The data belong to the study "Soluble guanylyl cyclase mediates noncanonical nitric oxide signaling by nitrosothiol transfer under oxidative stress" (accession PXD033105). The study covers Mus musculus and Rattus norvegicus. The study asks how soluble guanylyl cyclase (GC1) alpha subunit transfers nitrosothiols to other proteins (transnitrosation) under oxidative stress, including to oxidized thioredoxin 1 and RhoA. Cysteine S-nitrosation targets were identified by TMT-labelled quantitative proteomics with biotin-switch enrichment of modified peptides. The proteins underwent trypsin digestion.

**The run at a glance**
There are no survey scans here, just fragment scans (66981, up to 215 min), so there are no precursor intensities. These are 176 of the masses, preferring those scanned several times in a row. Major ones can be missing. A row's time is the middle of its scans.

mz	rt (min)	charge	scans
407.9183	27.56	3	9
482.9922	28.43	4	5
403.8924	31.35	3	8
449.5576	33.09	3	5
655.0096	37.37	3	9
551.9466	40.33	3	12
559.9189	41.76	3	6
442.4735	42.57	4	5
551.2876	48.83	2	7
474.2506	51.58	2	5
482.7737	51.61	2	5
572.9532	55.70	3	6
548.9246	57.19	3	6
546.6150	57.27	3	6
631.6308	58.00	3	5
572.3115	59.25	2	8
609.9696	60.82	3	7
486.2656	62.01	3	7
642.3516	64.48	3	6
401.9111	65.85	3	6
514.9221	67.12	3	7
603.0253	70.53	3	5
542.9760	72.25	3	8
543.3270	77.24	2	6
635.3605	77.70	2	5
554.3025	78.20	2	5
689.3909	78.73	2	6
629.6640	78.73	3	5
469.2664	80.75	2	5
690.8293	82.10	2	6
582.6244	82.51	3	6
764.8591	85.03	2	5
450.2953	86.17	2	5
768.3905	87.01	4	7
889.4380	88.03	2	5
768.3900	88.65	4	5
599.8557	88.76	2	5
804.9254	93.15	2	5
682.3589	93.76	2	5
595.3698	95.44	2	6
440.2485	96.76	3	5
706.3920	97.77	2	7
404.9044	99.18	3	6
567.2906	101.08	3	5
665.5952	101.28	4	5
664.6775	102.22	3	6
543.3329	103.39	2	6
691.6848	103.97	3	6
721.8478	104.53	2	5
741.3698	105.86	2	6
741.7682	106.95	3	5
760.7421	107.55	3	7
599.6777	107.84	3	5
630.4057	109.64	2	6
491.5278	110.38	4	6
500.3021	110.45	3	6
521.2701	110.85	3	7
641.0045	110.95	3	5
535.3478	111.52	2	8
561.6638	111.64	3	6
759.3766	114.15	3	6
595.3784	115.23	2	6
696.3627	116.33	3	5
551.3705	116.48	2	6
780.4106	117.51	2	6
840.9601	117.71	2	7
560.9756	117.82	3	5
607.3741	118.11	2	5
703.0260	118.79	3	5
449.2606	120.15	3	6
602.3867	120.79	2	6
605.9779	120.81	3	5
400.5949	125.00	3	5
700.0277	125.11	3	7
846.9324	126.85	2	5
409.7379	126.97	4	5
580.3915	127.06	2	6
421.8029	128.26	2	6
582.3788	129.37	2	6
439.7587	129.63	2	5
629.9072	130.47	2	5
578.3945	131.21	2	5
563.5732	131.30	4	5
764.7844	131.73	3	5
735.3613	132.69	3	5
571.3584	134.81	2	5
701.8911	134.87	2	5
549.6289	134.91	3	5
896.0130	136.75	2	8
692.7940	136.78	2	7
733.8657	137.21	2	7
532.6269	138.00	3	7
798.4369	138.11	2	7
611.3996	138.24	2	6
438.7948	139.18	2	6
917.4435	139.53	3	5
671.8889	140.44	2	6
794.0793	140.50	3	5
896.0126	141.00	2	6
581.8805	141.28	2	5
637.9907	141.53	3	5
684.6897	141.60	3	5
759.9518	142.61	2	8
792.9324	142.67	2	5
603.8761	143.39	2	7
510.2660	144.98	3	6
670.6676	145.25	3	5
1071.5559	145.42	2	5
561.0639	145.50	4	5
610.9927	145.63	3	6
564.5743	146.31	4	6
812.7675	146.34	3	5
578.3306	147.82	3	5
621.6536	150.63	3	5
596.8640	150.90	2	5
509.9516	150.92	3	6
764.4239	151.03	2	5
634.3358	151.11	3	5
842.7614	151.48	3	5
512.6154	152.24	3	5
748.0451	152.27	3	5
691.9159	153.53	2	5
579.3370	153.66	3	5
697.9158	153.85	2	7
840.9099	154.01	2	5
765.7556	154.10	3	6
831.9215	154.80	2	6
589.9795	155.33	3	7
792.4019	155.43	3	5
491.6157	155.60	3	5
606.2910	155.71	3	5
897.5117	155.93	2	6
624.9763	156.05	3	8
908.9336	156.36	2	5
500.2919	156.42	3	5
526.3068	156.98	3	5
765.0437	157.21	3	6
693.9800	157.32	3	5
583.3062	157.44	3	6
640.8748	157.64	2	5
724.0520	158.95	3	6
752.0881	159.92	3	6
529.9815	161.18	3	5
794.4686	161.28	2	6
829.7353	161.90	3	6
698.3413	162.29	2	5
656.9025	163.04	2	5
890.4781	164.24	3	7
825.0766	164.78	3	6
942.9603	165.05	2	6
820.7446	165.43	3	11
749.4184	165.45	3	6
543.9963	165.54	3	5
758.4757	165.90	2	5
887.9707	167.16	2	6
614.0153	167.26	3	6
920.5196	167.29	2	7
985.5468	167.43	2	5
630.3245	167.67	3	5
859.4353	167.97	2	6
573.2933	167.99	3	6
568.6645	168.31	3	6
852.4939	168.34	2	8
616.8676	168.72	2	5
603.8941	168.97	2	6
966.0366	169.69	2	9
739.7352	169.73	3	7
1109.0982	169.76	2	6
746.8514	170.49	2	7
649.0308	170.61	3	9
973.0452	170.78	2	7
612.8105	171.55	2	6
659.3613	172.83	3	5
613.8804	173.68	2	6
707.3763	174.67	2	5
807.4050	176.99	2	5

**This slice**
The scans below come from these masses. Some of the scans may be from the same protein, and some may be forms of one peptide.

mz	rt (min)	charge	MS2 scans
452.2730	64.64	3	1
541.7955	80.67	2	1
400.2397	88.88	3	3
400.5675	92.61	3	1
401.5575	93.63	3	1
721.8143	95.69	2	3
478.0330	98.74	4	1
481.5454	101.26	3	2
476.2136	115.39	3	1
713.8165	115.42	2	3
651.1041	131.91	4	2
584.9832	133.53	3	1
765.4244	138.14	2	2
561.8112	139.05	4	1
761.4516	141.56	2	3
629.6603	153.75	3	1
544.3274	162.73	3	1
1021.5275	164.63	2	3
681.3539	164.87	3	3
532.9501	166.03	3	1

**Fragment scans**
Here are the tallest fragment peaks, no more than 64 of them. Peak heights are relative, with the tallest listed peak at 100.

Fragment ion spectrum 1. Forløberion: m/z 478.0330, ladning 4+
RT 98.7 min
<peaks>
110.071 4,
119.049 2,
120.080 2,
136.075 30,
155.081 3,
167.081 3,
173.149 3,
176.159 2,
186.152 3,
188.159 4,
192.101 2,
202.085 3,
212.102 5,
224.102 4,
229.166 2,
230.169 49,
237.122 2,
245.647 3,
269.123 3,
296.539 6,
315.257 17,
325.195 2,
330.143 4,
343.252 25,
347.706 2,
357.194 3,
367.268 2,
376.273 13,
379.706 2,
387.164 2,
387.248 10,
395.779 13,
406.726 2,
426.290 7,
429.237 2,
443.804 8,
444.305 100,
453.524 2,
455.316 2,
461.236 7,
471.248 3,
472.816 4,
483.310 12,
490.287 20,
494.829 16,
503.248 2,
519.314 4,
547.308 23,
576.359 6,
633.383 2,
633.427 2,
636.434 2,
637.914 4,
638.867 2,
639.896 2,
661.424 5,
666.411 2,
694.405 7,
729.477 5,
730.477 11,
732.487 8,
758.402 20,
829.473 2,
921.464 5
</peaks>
Fragment assignments: 376.273 is y1; 367.268 is y2 2+; 395.779 is y3 2+; 444.305 is y4 2+; 296.539 is y4 3+; 494.829 is y5 2+; 576.359 is y6 2+; 633.383 is y7 2+; 343.252 is b1; 490.287 is b2; 547.308 is b3; 758.402 is b5; 921.464 is b6; 426.290 is b2-CH4SO; 483.310 is b3-CH4SO; 694.405 is b5-CH4SO; 315.257 is a1; 519.314 is a3; 155.081 is internal GP; 212.102 is internal PN; 269.123 is internal GPN; 136.075 is imm(Y); 230.169 is whole tag
Proposed sequence: (tmt)-IM(ox)GPNYTPGK(tmt)K(tmt)
Reliability: 99%
Protein: Elongation factor 2 (Eef2, P05197, Rattus norvegicus)

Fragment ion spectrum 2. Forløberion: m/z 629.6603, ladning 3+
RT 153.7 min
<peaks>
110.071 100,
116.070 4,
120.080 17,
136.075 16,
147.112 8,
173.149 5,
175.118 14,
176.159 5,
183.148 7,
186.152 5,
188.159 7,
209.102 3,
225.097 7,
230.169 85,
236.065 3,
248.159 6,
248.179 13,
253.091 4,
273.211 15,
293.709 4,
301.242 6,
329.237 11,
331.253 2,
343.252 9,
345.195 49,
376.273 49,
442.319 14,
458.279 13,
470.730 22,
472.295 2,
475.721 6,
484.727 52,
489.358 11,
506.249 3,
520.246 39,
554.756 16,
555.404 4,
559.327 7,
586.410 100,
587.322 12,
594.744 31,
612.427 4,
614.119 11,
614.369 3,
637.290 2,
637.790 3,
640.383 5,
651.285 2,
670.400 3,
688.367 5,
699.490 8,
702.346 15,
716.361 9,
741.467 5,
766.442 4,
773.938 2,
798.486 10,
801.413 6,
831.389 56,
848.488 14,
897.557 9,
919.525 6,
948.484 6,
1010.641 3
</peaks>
Fragment assignments: 376.273 is y1; 489.358 is y2; 586.410 is y3; 293.709 is y3 2+; 699.490 is y4; 848.488 is y5; 919.525 is y6; 345.195 is b1; 458.279 is b2; 587.322 is b3; 716.361 is b4; 831.389 is b5; 484.727 is b6 2+; 520.246 is b7 2+; 594.744 is b8 2+; 651.285 is b9 2+; 475.721 is b6-H2O 2+; 559.327 is a3; 688.367 is a4; 209.102 is internal HA; 225.097 is internal DH-CO; 253.091 is internal DH; 110.071 is imm(H); 230.169 is whole tag
Proposed sequence: (tmt)-DLEEDHAC(mmts)IPIK(tmt)
Reliability: 99%
Protein: Elongation factor 2 (Eef2, P05197, Rattus norvegicus)

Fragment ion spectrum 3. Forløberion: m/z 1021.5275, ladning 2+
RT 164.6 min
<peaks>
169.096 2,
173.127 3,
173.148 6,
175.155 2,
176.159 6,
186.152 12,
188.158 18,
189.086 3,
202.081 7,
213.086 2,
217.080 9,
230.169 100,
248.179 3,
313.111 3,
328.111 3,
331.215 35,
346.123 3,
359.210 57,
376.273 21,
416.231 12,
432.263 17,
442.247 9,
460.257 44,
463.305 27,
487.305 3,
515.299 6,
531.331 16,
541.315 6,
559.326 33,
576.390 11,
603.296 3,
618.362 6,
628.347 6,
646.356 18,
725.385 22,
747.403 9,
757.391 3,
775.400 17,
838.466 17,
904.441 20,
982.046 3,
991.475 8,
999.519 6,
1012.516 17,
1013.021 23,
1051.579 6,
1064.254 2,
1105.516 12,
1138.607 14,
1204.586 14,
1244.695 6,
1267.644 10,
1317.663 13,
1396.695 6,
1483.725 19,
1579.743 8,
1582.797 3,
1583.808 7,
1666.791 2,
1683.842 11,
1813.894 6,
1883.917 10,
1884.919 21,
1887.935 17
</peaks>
Fragment assignments: 376.273 is y1; 463.305 is y2; 576.390 is y3; 725.385 is y4; 838.466 is y5; 1051.579 is y7; 1138.607 is y8; 1267.644 is y9; 1396.695 is y10; 1483.725 is y11; 1582.797 is y12; 1683.842 is y13; 359.210 is b1; 460.257 is b2; 559.326 is b3; 646.356 is b4; 775.400 is b5; 904.441 is b6; 991.475 is b7; 1105.516 is b8; 1204.586 is b9; 1317.663 is b10; 1579.743 is b12; 1666.791 is b13; 442.247 is b2-H2O; 541.315 is b3-H2O; 628.347 is b4-H2O; 757.391 is b5-H2O; 331.215 is a1; 432.263 is a2; 531.331 is a3; 618.362 is a4; 747.403 is a5; 1012.516 is precursor-H2O 2+; 1013.021 is precursor-NH3 2+; 189.086 is internal SE-CO; 202.081 is internal SN; 217.080 is internal SE; 328.111 is internal SEE-H2O; 346.123 is internal SEE; 230.169 is whole tag
Proposed sequence: (tmt)-ETVSEESNVLC(mmts)LSK(tmt)
Reliability: 99%
Protein: Elongation factor 2 (Eef2, P05197, Rattus norvegicus)

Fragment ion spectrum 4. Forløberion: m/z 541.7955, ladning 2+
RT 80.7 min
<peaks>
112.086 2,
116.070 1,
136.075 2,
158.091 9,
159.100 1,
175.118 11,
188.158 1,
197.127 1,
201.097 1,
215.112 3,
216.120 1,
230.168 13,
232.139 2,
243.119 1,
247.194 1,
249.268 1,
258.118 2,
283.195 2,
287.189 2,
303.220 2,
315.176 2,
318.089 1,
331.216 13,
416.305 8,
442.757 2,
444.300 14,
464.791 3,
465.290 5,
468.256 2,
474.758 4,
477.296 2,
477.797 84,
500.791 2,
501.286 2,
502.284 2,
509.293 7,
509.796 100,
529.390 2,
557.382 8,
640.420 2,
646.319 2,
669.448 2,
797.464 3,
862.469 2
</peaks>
Fragment assignments: 175.118 is y1; 232.139 is y2; 331.216 is b1; 444.300 is b2; 557.382 is b3; 158.091 is y1-NH3; 215.112 is y2-NH3; 315.176 is y3-CH4SO; 640.420 is b4-CH4SO; 303.220 is a1; 416.305 is a2; 529.390 is a3; 509.796 is precursor-CH4SO 2+; 112.086 is imm(R-NH3); 230.168 is whole tag
Proposed sequence: (tmt)-TILM(ox)M(ox)GR
Reliability: 99%
Protein: Elongation factor 2 (Eef2, P05197, Rattus norvegicus)

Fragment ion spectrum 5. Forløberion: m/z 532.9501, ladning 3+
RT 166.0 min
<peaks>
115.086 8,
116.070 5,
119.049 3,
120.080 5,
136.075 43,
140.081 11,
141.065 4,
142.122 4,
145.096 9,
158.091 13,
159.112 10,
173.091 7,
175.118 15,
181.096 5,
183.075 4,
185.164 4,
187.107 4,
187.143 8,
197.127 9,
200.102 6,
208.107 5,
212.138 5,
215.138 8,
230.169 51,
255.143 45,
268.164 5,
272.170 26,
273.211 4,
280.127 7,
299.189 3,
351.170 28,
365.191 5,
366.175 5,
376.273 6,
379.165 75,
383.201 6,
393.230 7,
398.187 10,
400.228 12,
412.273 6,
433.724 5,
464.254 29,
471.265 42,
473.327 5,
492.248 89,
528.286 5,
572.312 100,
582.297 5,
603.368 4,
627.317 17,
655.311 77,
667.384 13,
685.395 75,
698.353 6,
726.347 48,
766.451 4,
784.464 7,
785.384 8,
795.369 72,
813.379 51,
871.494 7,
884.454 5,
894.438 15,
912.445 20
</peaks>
Fragment assignments: 175.118 is y1; 272.170 is y2; 400.228 is y3; 471.265 is y4; 572.312 is y5; 685.395 is y6; 784.464 is y7; 871.494 is y8; 379.165 is b1; 492.248 is b2; 655.311 is b3; 726.347 is b4; 813.379 is b5; 912.445 is b6; 158.091 is y1-NH3; 255.143 is y2-NH3; 383.201 is y3-NH3; 667.384 is y6-H2O; 766.451 is y7-H2O; 795.369 is b5-H2O; 894.438 is b6-H2O; 351.170 is a1; 464.254 is a2; 627.317 is a3; 698.353 is a4; 785.384 is a5; 884.454 is a6; 145.096 is internal TA-CO; 159.112 is internal SV-CO; 173.091 is internal TA; 187.107 is internal SV; 187.143 is internal LT-CO; 197.127 is internal LT-H2O; 200.102 is internal AQ; 215.138 is internal LT; 136.075 is imm(Y); 230.169 is whole tag
Proposed sequence: (tmt)-C(mmts)LYASVLTAQPR
Reliability: 99%
Protein: Elongation factor 2 (Eef2, P05197, Rattus norvegicus)

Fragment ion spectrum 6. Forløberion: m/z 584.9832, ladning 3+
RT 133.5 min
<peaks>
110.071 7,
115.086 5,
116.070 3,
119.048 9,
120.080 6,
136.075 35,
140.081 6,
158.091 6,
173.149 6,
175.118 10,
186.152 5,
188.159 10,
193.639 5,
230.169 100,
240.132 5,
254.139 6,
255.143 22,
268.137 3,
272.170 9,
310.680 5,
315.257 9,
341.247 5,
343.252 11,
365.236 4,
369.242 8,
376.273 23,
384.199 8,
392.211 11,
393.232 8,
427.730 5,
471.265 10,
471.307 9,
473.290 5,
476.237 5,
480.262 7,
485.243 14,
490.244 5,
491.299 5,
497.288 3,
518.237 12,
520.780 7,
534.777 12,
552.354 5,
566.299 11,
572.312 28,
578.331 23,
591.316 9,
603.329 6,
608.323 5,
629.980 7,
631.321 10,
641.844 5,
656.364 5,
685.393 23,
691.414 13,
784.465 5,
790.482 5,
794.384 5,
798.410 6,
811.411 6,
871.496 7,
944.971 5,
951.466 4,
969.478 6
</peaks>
Relative to scan 5, this peptide measures about 156.10 Da heavier. Shared peaks include scan 5's y1, y2, y4, y5, y6, y7 and y8. Moved by the same mass: that scan's b3 to 811.411 (b4 here), b5 to 969.478 (b6 here).
Fragment assignments: 175.118 is y1; 272.170 is y2; 471.265 is y4; 572.312 is y5; 685.393 is y6; 784.465 is y7; 871.496 is y8; 193.639 is b1 2+; 268.137 is b2 2+; 811.411 is b4; 969.478 is b6; 485.243 is b6 2+; 534.777 is b7 2+; 591.316 is b8 2+; 641.844 is b9 2+; 158.091 is y1-NH3; 255.143 is y2-NH3; 518.237 is b2-NH3; 631.321 is b3-NH3; 794.384 is b4-NH3; 951.466 is b6-H2O; 476.237 is b6-H2O 2+; 136.075 is imm(Y); 230.169 is whole tag
Proposed sequence: (tmt)-RC(mmts)LYASVLTAQPR
Reliability: 99%
Protein: Elongation factor 2 (Eef2, P05197, Rattus norvegicus)

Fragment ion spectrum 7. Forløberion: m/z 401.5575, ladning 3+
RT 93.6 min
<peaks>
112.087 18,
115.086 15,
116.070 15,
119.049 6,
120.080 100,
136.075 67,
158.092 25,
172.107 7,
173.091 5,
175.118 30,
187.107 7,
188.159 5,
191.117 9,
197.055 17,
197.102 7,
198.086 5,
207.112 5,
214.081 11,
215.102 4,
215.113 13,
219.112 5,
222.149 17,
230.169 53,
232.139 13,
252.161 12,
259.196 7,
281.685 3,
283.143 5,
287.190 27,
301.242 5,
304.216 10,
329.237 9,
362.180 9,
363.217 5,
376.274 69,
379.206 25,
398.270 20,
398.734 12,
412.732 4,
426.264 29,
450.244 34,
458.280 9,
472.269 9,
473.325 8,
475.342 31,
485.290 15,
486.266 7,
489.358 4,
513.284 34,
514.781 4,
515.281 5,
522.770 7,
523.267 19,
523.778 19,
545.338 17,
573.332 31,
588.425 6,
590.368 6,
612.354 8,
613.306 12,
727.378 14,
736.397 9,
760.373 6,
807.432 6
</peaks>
Fragment assignments: 175.118 is y1; 232.139 is y2; 379.206 is y3; 450.244 is y4; 613.306 is y5; 760.373 is y6; 287.190 is b1; 222.149 is b2 2+; 412.732 is b5 2+; 486.266 is b6 2+; 514.781 is b7 2+; 158.092 is y1-NH3; 215.113 is y2-NH3; 362.180 is y3-NH3; 426.264 is b2-NH3; 573.332 is b3-NH3; 736.397 is b4-NH3; 807.432 is b5-NH3; 259.196 is a1; 191.117 is internal AF-CO; 219.112 is internal AF; 112.087 is imm(R-NH3); 120.080 is imm(F); 136.075 is imm(Y); 230.169 is whole tag; 515.281 is b7 2+ isotope
Proposed sequence: (tmt)-GRFYAFGR
Reliability: 99%
Protein: Elongation factor 2 (Eef2, P05197, Rattus norvegicus)

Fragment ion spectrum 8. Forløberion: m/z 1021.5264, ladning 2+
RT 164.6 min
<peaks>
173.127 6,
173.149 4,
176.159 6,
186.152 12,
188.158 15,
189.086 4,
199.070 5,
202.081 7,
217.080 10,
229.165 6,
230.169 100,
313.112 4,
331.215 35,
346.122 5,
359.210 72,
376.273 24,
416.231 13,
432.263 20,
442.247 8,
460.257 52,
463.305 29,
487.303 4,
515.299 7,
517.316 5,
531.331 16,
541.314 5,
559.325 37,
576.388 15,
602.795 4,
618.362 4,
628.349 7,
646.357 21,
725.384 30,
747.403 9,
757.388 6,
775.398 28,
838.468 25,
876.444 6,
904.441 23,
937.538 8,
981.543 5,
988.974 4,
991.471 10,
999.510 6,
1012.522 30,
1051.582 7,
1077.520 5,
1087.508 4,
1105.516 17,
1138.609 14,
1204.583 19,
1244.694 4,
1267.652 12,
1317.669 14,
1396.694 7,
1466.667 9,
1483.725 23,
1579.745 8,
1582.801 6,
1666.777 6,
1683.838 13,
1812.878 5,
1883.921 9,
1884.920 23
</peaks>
Same precursor as scan 3 and at about the same time. Shared peaks include that scan's y5, y7, y8, y9, y10, y11, y12 and y13.
Fragment assignments: 376.273 is y1; 463.305 is y2; 576.388 is y3; 725.384 is y4; 838.468 is y5; 937.538 is y6; 1051.582 is y7; 1138.609 is y8; 1267.652 is y9; 1396.694 is y10; 1483.725 is y11; 1582.801 is y12; 1683.838 is y13; 359.210 is b1; 460.257 is b2; 559.325 is b3; 646.357 is b4; 775.398 is b5; 904.441 is b6; 991.471 is b7; 1105.516 is b8; 1204.583 is b9; 1317.669 is b10; 1466.667 is b11; 1579.745 is b12; 1666.777 is b13; 442.247 is b2-H2O; 541.314 is b3-H2O; 628.349 is b4-H2O; 757.388 is b5-H2O; 1087.508 is b8-H2O; 331.215 is a1; 432.263 is a2; 531.331 is a3; 618.362 is a4; 747.403 is a5; 876.444 is a6; 1077.520 is a8; 1012.522 is precursor-H2O 2+; 189.086 is internal SE-CO; 199.070 is internal SE-H2O; 202.081 is internal SN; 217.080 is internal SE; 346.122 is internal SEE; 230.169 is whole tag
Proposed sequence: (tmt)-ETVSEESNVLC(mmts)LSK(tmt)
Reliability: 99%
Protein: Elongation factor 2 (Eef2, P05197, Rattus norvegicus)

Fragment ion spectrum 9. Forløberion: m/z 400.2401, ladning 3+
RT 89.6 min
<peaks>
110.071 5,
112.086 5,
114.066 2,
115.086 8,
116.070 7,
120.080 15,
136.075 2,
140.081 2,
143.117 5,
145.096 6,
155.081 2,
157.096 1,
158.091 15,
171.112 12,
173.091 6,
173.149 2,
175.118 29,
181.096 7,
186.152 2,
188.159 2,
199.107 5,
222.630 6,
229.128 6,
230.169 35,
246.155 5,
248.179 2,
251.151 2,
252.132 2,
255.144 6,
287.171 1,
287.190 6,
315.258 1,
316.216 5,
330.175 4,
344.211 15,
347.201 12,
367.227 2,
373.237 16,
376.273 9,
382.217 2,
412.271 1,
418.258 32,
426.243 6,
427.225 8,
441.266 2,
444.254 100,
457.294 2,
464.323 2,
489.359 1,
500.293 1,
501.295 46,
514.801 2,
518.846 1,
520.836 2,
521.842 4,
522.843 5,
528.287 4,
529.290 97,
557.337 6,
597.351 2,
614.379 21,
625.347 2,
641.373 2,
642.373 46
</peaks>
Fragment assignments: 175.118 is y1; 246.155 is y2; 347.201 is y3; 444.254 is y4; 222.630 is y4 2+; 557.337 is y5; 287.190 is b1; 344.211 is b2; 529.290 is b4; 642.373 is b5; 158.091 is y1-NH3; 229.128 is y2-NH3; 330.175 is y3-NH3; 426.243 is y4-H2O; 427.225 is y4-NH3; 625.347 is b5-NH3; 316.216 is a2; 373.237 is a3; 501.295 is a4; 614.379 is a5; 145.096 is internal TA-CO; 155.081 is internal TA-H2O; 171.112 is internal PT-CO; 173.091 is internal TA; 181.096 is internal PT-H2O; 199.107 is internal PT; 112.086 is imm(R-NH3); 230.169 is whole tag
Proposed sequence: (tmt)-GGGQIIPTAR
Reliability: 99%
Protein: Elongation factor 2 (Eef2, P05197, Rattus norvegicus) (or a close relative)

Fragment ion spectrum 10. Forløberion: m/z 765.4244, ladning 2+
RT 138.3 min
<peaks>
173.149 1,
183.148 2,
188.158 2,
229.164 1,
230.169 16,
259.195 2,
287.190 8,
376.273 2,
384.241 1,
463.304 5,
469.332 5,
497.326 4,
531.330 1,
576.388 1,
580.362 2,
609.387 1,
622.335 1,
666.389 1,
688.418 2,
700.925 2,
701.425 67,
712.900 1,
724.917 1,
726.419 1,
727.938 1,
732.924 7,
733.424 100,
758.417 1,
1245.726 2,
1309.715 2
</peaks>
Fragment assignments: 376.273 is y1; 463.304 is y2; 576.388 is y3; 622.335 is y8 2+; 287.190 is b1; 384.241 is b2; 497.326 is b3; 580.362 is b4-CH4SO; 259.195 is a1; 469.332 is a3; 733.424 is precursor-CH4SO 2+; 230.169 is whole tag
Proposed sequence: (tmt)-GPLM(ox)M(ox)YISK(tmt)
Reliability: 90%
Protein: Elongation factor 2 (Eef2, P05197, Rattus norvegicus)

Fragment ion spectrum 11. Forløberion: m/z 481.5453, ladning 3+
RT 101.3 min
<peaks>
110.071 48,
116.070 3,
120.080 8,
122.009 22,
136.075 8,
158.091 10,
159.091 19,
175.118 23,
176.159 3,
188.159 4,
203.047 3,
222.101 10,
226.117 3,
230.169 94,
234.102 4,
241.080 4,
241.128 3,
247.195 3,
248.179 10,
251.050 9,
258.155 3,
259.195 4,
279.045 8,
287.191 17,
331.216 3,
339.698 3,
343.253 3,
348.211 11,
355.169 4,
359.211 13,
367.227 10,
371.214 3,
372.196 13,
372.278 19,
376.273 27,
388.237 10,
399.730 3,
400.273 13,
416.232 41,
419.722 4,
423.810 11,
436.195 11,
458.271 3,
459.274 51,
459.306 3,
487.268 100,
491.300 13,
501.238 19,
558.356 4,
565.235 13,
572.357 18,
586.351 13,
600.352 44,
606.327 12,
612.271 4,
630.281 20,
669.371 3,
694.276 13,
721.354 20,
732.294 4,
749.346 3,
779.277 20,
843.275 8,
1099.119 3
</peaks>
Fragment assignments: 175.118 is y1; 436.195 is y3; 565.235 is y4; 694.276 is y5; 843.275 is y6; 359.211 is b1; 416.232 is b2; 487.268 is b3; 600.352 is b4; 749.346 is b5; 158.091 is y1-NH3; 258.155 is y2-CH4SO; 372.196 is y3-CH4SO; 501.238 is y4-CH4SO; 630.281 is y5-CH4SO; 779.277 is y6-CH4SO; 331.216 is a1; 388.237 is a2; 459.274 is a3; 572.357 is a4; 721.354 is a5; 230.169 is whole tag
Proposed sequence: (tmt)-EGALC(mmts)EENM(ox)R
Reliability: 99%
Protein: Elongation factor 2 (Eef2, P05197, Rattus norvegicus)

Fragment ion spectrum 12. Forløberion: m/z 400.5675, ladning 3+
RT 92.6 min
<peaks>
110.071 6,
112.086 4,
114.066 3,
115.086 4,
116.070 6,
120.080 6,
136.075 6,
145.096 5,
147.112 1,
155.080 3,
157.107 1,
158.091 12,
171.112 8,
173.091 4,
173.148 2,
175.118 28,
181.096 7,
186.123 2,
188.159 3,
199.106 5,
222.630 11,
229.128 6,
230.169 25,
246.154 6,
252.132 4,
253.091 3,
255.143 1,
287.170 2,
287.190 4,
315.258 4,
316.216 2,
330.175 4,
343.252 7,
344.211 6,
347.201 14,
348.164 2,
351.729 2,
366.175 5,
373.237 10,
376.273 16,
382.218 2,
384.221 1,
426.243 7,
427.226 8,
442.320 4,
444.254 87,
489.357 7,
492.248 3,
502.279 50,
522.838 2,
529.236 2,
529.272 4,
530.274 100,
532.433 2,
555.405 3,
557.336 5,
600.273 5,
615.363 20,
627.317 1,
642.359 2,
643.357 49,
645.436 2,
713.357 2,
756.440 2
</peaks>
Compared with scan 9, the neutral mass is about 0.98 Da heavier. The peaks in common include scan 9's b1, b2, y1, y2, y3, y4, y4 2+ and y5. Shifted by that mass: scan 9's b4 to 530.274, b5 to 643.357.
Fragment assignments: 175.118 is y1; 246.154 is y2; 347.201 is y3; 444.254 is y4; 222.630 is y4 2+; 557.336 is y5; 287.190 is b1; 344.211 is b2; 530.274 is b4; 643.357 is b5; 756.440 is b6; 157.107 is y1-H2O; 158.091 is y1-NH3; 229.128 is y2-NH3; 330.175 is y3-NH3; 426.243 is y4-H2O; 427.226 is y4-NH3; 316.216 is a2; 373.237 is a3; 502.279 is a4; 615.363 is a5; 145.096 is internal TA-CO; 155.080 is internal TA-H2O; 171.112 is internal PT-CO; 173.091 is internal TA; 181.096 is internal PT-H2O; 199.106 is internal PT; 112.086 is imm(R-NH3); 230.169 is whole tag
Proposed sequence: (tmt)-GGGQ(deam)IIPTAR
Reliability: 98%
Protein: Elongation factor 2 (Eef2, P05197, Rattus norvegicus) (or a close relative)

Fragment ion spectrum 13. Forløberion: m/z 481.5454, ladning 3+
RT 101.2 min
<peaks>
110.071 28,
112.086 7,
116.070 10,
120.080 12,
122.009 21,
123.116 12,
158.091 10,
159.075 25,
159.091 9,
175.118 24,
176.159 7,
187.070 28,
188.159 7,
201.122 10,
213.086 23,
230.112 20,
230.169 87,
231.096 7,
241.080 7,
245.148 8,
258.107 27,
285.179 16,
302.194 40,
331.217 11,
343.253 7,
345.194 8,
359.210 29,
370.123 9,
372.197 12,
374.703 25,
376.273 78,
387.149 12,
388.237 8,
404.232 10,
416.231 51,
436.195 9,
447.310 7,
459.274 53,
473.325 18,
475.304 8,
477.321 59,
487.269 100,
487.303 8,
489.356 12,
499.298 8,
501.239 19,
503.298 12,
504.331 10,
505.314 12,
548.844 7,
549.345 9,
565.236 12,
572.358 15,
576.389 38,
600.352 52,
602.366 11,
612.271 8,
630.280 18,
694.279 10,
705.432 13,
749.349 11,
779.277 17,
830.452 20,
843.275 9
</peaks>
Same precursor as scan 11 and at about the same time. Recurring here: that scan's b3, b4, b5, y1, y3, y4, y5 and y6.
Fragment assignments: 175.118 is y1; 436.195 is y3; 565.236 is y4; 694.279 is y5; 843.275 is y6; 359.210 is b1; 416.231 is b2; 487.269 is b3; 600.352 is b4; 749.349 is b5; 158.091 is y1-NH3; 372.197 is y3-CH4SO; 501.239 is y4-CH4SO; 630.280 is y5-CH4SO; 779.277 is y6-CH4SO; 331.217 is a1; 388.237 is a2; 459.274 is a3; 572.358 is a4; 112.086 is imm(R-NH3); 230.169 is whole tag
Proposed sequence: (tmt)-EGALC(mmts)EENM(ox)R
Reliability: 99%
Protein: Elongation factor 2 (Eef2, P05197, Rattus norvegicus)

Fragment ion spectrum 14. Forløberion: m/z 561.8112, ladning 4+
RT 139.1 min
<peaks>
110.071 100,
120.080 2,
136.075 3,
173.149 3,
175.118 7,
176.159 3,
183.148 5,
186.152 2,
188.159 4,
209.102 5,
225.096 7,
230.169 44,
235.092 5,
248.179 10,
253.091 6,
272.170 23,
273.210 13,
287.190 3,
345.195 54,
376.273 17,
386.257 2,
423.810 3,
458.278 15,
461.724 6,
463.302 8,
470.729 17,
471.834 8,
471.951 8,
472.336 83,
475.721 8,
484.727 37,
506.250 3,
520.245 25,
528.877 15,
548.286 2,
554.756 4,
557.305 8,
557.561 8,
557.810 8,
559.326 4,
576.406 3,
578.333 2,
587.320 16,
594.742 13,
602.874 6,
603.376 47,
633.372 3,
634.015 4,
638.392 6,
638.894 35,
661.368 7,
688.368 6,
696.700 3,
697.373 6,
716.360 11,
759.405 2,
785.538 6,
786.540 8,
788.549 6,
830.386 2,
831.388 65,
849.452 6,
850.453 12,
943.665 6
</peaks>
Against scan 2, the neutral mass is about 357.26 Da heavier. The peaks in common include scan 2's b2, b3, b4, b5, b6 2+, b7 2+, b8 2+ and y1. Moved by the same mass, divided by the ion's charge: scan 2's y3 to 943.665 (y4 here), y3 2+ to 472.336 (y4 2+ here).
Fragment assignments: 376.273 is y1; 423.810 is y3 2+; 943.665 is y4; 472.336 is y4 2+; 528.877 is y5 2+; 603.376 is y6 2+; 638.894 is y7 2+; 471.951 is y8 3+; 634.015 is y12 3+; 345.195 is b1; 458.278 is b2; 587.320 is b3; 716.360 is b4; 831.388 is b5; 484.727 is b6 2+; 520.245 is b7 2+; 594.742 is b8 2+; 475.721 is b6-H2O 2+; 559.326 is a3; 688.368 is a4; 557.305 is precursor-H2O 4+; 209.102 is internal HA; 225.096 is internal DH-CO; 253.091 is internal DH; 110.071 is imm(H); 230.169 is whole tag; 557.561 is precursor-H2O 4+ isotope; 557.810 is precursor-H2O 4+ 2nd isotope
Proposed sequence: (tmt)-DLEEDHAC(mmts)IPIK(tmt)K(tmt)
Reliability: 99%
Protein: Elongation factor 2 (Eef2, P05197, Rattus norvegicus)

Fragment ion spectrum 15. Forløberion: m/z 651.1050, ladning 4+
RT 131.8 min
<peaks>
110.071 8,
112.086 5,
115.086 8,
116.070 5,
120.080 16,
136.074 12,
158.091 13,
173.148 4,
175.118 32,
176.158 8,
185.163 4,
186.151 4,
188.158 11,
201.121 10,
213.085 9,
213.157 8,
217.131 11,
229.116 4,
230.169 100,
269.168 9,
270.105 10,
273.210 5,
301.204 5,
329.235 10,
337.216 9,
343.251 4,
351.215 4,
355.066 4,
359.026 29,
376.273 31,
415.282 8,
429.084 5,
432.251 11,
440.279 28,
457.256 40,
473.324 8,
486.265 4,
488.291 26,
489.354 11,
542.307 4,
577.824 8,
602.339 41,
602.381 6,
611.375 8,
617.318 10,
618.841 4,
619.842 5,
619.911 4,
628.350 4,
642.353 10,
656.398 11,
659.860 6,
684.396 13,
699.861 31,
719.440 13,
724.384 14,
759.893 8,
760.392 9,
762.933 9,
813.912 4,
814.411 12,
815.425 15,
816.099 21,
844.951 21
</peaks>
Fragment assignments: 175.118 is y1; 432.251 is y4; 488.291 is y7 2+; 602.339 is y9 2+; 659.860 is y10 2+; 724.384 is y11 2+; 759.893 is y12 2+; 844.951 is y14 2+; 301.204 is b1; 351.215 is b4 2+; 457.256 is b6 2+; 542.307 is b8 2+; 577.824 is b9 2+; 642.353 is b10 2+; 699.861 is b11 2+; 813.912 is b13 2+; 158.091 is y1-NH3; 440.279 is b2-NH3; 269.168 is b3-NH3 2+; 684.396 is b4-NH3; 273.210 is a1; 201.121 is internal DI-CO; 213.085 is internal PD; 229.116 is internal DI; 270.105 is internal PDG; 415.282 is internal K(tmt)G; 112.086 is imm(R-NH3); 120.080 is imm(F); 230.169 is whole tag; 760.392 is y12 2+ isotope
Proposed sequence: (tmt)-ARPFPDGLAEDIDK(tmt)GEVSAR
Reliability: 99%
Protein: Elongation factor 2 (Eef2, P05197, Rattus norvegicus)

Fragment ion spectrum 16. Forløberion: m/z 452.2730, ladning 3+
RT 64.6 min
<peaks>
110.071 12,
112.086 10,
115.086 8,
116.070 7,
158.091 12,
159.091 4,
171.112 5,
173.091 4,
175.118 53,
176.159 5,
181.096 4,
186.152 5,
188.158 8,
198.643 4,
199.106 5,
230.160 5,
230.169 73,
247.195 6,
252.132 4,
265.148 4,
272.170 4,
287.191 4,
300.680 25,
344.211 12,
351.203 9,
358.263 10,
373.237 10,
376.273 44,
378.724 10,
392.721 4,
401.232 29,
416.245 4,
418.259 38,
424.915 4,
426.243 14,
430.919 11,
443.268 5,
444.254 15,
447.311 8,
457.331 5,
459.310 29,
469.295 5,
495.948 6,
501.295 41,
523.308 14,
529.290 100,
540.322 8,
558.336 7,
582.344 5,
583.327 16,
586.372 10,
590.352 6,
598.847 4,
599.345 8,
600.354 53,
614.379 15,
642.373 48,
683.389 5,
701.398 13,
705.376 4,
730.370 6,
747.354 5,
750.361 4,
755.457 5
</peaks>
Against scan 9, this peptide measures about 156.10 Da heavier. The peaks in common include that scan's b1, b2, b4, b5 and y1. Moved by the same mass, divided by the ion's charge: scan 9's y4 to 600.354 (y5 here), y4 2+ to 300.680 (y5 2+ here).
Fragment assignments: 175.118 is y1; 600.354 is y5; 300.680 is y5 2+; 287.191 is b1; 344.211 is b2; 401.232 is b3; 529.290 is b4; 642.373 is b5; 755.457 is b6; 158.091 is y1-NH3; 582.344 is y5-H2O; 583.327 is y5-NH3; 373.237 is a3; 501.295 is a4; 614.379 is a5; 171.112 is internal PT-CO; 173.091 is internal TA; 181.096 is internal PT-H2O; 199.106 is internal PT; 426.243 is internal PTAR; 112.086 is imm(R-NH3); 230.169 is whole tag
Proposed sequence: (tmt)-GGGQIIPTARR
Reliability: 99%
Protein: Elongation factor 2 (Eef2, P05197, Rattus norvegicus) (or a close relative)

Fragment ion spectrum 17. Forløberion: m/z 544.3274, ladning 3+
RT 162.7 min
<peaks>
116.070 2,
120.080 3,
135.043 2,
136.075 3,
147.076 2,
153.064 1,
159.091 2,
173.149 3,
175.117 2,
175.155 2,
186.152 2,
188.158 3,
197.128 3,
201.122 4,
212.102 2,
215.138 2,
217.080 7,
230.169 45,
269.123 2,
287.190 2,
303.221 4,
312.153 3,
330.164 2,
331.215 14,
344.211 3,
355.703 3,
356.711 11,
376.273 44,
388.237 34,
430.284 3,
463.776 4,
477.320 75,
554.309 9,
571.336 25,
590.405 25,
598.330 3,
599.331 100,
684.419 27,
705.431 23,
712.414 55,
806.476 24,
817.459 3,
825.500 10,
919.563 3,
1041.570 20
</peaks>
Fragment assignments: 376.273 is y1; 477.320 is y2; 590.405 is y3; 705.431 is y4; 806.476 is y5; 919.563 is y6; 331.215 is b1; 388.237 is b2; 599.331 is b4; 712.414 is b5; 825.500 is b6; 1041.570 is b8; 287.190 is y3-NH3 2+; 344.211 is y4-H2O 2+; 303.221 is a1; 571.336 is a4; 684.419 is a5; 197.128 is internal LT-H2O; 212.102 is internal PN; 215.138 is internal LT; 217.080 is internal TD; 269.123 is internal GPN; 312.153 is internal LTD-H2O; 330.164 is internal LTD; 230.169 is whole tag
Proposed sequence: (tmt)-TGPNILTDITK(tmt)
Reliability: 99%
Protein: Elongation factor 2 (Eef2, P05197, Rattus norvegicus)

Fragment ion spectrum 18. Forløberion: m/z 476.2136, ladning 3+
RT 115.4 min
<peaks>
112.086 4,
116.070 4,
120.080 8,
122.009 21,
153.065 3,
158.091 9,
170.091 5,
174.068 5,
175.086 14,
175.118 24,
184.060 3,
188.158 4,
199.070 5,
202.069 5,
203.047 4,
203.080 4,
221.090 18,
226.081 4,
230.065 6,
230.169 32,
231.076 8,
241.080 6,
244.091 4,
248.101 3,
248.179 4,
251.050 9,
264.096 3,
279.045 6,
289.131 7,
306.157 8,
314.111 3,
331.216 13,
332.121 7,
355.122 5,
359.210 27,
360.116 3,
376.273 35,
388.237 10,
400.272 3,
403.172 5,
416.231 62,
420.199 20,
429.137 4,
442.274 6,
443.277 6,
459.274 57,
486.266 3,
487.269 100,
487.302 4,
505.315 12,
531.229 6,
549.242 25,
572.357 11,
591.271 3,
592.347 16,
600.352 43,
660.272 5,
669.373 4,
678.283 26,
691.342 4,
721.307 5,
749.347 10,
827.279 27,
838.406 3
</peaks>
Against scan 11, the neutral mass is about 16.00 Da lighter. Shared peaks include scan 11's b1, b2, b3, b4, b5 and y1. Shifted by that mass: scan 11's y3 to 420.199, y4 to 549.242, y5 to 678.283, y6 to 827.279.
Fragment assignments: 175.118 is y1; 306.157 is y2; 420.199 is y3; 549.242 is y4; 678.283 is y5; 827.279 is y6; 359.210 is b1; 416.231 is b2; 487.269 is b3; 600.352 is b4; 749.347 is b5; 158.091 is y1-NH3; 289.131 is y2-NH3; 403.172 is y3-NH3; 531.229 is y4-H2O; 660.272 is y5-H2O; 331.216 is a1; 388.237 is a2; 459.274 is a3; 572.357 is a4; 226.081 is internal EN-H2O; 244.091 is internal EN; 251.050 is internal C(mmts)E-CO; 279.045 is internal C(mmts)E; 112.086 is imm(R-NH3); 230.169 is whole tag
Proposed sequence: (tmt)-EGALC(mmts)EENMR
Reliability: 99%
Protein: Elongation factor 2 (Eef2, P05197, Rattus norvegicus)

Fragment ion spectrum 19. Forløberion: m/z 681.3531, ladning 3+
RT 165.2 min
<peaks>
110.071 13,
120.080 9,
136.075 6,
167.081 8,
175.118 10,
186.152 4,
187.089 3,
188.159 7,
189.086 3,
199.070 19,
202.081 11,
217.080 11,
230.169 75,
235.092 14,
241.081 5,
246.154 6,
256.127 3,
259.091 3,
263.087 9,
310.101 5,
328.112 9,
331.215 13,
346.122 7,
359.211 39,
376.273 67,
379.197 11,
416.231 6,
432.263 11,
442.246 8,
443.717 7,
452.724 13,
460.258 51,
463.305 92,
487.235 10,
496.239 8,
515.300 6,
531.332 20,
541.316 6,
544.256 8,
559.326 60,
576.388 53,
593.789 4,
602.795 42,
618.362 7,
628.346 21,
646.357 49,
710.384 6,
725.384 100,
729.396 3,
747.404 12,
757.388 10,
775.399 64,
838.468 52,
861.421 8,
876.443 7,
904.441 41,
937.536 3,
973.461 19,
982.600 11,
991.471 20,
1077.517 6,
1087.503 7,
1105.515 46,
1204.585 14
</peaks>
The same neutral mass as scan 8, at another charge. The peaks in common include that scan's b8, b9, y1, y2, y3, y4, y5 and y6.
Fragment assignments: 376.273 is y1; 463.305 is y2; 576.388 is y3; 725.384 is y4; 838.468 is y5; 937.536 is y6; 359.211 is b1; 460.258 is b2; 559.326 is b3; 646.357 is b4; 775.399 is b5; 904.441 is b6; 991.471 is b7; 1105.515 is b8; 1204.585 is b9; 442.246 is b2-H2O; 541.316 is b3-H2O; 628.346 is b4-H2O; 757.388 is b5-H2O; 973.461 is b7-H2O; 1087.503 is b8-H2O; 331.215 is a1; 432.263 is a2; 531.332 is a3; 618.362 is a4; 747.404 is a5; 876.443 is a6; 1077.517 is a8; 189.086 is internal SE-CO; 199.070 is internal SE-H2O; 202.081 is internal SN; 217.080 is internal SE; 235.092 is internal LC(mmts)-CO; 241.081 is internal EE-H2O; 259.091 is internal EE; 263.087 is internal LC(mmts); 328.112 is internal SEE-H2O; 346.122 is internal SEE; 230.169 is whole tag
Proposed sequence: (tmt)-ETVSEESNVLC(mmts)LSK(tmt)
Reliability: 99%
Protein: Elongation factor 2 (Eef2, P05197, Rattus norvegicus)

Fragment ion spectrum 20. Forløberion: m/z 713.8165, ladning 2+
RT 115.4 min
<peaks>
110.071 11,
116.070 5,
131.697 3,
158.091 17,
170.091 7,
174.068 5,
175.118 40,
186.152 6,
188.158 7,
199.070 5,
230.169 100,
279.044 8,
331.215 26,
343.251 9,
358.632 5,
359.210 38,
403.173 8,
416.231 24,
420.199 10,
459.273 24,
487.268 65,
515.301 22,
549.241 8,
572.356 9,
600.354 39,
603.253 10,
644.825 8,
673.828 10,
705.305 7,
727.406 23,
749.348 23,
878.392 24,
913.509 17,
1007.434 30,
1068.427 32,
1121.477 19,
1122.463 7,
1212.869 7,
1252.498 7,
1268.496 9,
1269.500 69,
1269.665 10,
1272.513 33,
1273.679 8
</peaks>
Same neutral mass as scan 18, in a different charge state and at about the same time. Shared peaks include that scan's b1, b2, b3, b4, b5, y1, y3 and y4.
Fragment assignments: 175.118 is y1; 420.199 is y3; 549.241 is y4; 1068.427 is y9; 359.210 is b1; 416.231 is b2; 487.268 is b3; 600.354 is b4; 749.348 is b5; 878.392 is b6; 1007.434 is b7; 1121.477 is b8; 158.091 is y1-NH3; 403.173 is y3-NH3; 331.215 is a1; 459.273 is a3; 572.356 is a4; 705.305 is precursor-NH3 2+; 279.044 is internal C(mmts)E; 230.169 is whole tag
Proposed sequence: (tmt)-EGALC(mmts)EENMR
Reliability: 99%
Protein: Elongation factor 2 (Eef2, P05197, Rattus norvegicus)

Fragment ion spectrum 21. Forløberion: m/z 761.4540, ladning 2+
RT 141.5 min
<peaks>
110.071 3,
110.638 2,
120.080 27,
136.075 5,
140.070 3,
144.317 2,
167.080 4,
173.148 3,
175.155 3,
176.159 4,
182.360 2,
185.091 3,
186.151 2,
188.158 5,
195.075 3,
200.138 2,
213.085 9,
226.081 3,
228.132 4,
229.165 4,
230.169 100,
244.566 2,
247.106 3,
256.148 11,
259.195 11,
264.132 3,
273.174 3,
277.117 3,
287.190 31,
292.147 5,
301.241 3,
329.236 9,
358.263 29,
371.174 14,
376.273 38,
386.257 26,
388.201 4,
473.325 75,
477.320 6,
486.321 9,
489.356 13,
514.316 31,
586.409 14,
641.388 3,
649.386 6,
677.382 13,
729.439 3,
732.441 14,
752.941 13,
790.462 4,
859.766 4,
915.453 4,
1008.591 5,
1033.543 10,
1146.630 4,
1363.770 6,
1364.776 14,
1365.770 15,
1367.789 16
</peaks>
Fragment assignments: 376.273 is y1; 489.356 is y2; 732.441 is y4; 1008.591 is y6; 287.190 is b1; 386.257 is b2; 514.316 is b3; 677.382 is b4; 790.462 is b5; 1033.543 is b7; 1146.630 is b8; 259.195 is a1; 358.263 is a2; 486.321 is a3; 649.386 is a4; 752.941 is precursor-NH3 2+; 136.075 is imm(Y); 230.169 is whole tag
Proposed sequence: (tmt)-GVQYLNEIK(tmt)
Reliability: 99%
Protein: Elongation factor 2 (Eef2, P05197, Rattus norvegicus)

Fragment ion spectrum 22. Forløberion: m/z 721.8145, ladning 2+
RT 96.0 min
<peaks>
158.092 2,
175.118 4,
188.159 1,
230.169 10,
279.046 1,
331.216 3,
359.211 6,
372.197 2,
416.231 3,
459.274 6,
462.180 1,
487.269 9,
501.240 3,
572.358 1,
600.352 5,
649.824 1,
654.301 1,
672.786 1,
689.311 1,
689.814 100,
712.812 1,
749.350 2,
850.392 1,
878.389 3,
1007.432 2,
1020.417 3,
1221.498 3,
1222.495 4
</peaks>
Same neutral mass as scan 13, at another charge, but 5 min earlier. The peaks in common include that scan's b1, b2, b3, b4, b5 and y1.
Fragment assignments: 175.118 is y1; 359.211 is b1; 416.231 is b2; 487.269 is b3; 600.352 is b4; 749.350 is b5; 878.389 is b6; 1007.432 is b7; 158.092 is y1-NH3; 372.197 is y3-CH4SO; 501.240 is y4-CH4SO; 1020.417 is y9-CH4SO; 331.216 is a1; 459.274 is a3; 572.358 is a4; 850.392 is a6; 689.814 is precursor-CH4SO 2+; 712.812 is precursor-H2O 2+; 230.169 is whole tag
Proposed sequence: (tmt)-EGALC(mmts)EENM(ox)R
Reliability: 99%
Protein: Elongation factor 2 (Eef2, P05197, Rattus norvegicus)

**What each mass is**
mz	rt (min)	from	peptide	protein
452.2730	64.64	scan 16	(tmt)-GGGQIIPTARR	Eef2 (or a close relative)
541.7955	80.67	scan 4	(tmt)-TILM(ox)M(ox)GR	Eef2
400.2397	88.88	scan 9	(tmt)-GGGQIIPTAR	Eef2 (or a close relative)
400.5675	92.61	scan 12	(tmt)-GGGQ(deam)IIPTAR	Eef2 (or a close relative)
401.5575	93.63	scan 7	(tmt)-GRFYAFGR	Eef2
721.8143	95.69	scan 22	(tmt)-EGALC(mmts)EENM(ox)R	Eef2
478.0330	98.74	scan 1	(tmt)-IM(ox)GPNYTPGK(tmt)K(tmt)	Eef2
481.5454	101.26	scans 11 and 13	(tmt)-EGALC(mmts)EENM(ox)R	Eef2
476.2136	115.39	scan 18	(tmt)-EGALC(mmts)EENMR	Eef2
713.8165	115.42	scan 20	(tmt)-EGALC(mmts)EENMR	Eef2
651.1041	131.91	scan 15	(tmt)-ARPFPDGLAEDIDK(tmt)GEVSAR	Eef2
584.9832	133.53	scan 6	(tmt)-RC(mmts)LYASVLTAQPR	Eef2
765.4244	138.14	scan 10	(tmt)-GPLM(ox)M(ox)YISK(tmt)	Eef2
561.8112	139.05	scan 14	(tmt)-DLEEDHAC(mmts)IPIK(tmt)K(tmt)	Eef2
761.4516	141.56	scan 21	(tmt)-GVQYLNEIK(tmt)	Eef2
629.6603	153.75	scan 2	(tmt)-DLEEDHAC(mmts)IPIK(tmt)	Eef2
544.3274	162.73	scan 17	(tmt)-TGPNILTDITK(tmt)	Eef2
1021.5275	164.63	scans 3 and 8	(tmt)-ETVSEESNVLC(mmts)LSK(tmt)	Eef2
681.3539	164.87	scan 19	(tmt)-ETVSEESNVLC(mmts)LSK(tmt)	Eef2
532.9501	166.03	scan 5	(tmt)-C(mmts)LYASVLTAQPR	Eef2

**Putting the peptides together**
- Scans 1, 2, 3, 4, 5, 6, 7, 8, 9, 10, 11, 12, 13, 14, 15, 16, 17, 18, 19, 20, 21 and 22: 15 peptides of Elongation factor 2 (Eef2, P05197, Rattus norvegicus). These scans cover residues 392-400, 408-415, 429-439, 450-456, 560-572, 581-594, 606-625, 657-676, 689-698 and 717-739 of its 858 residues. 2 of the peptides could also come from a close relative.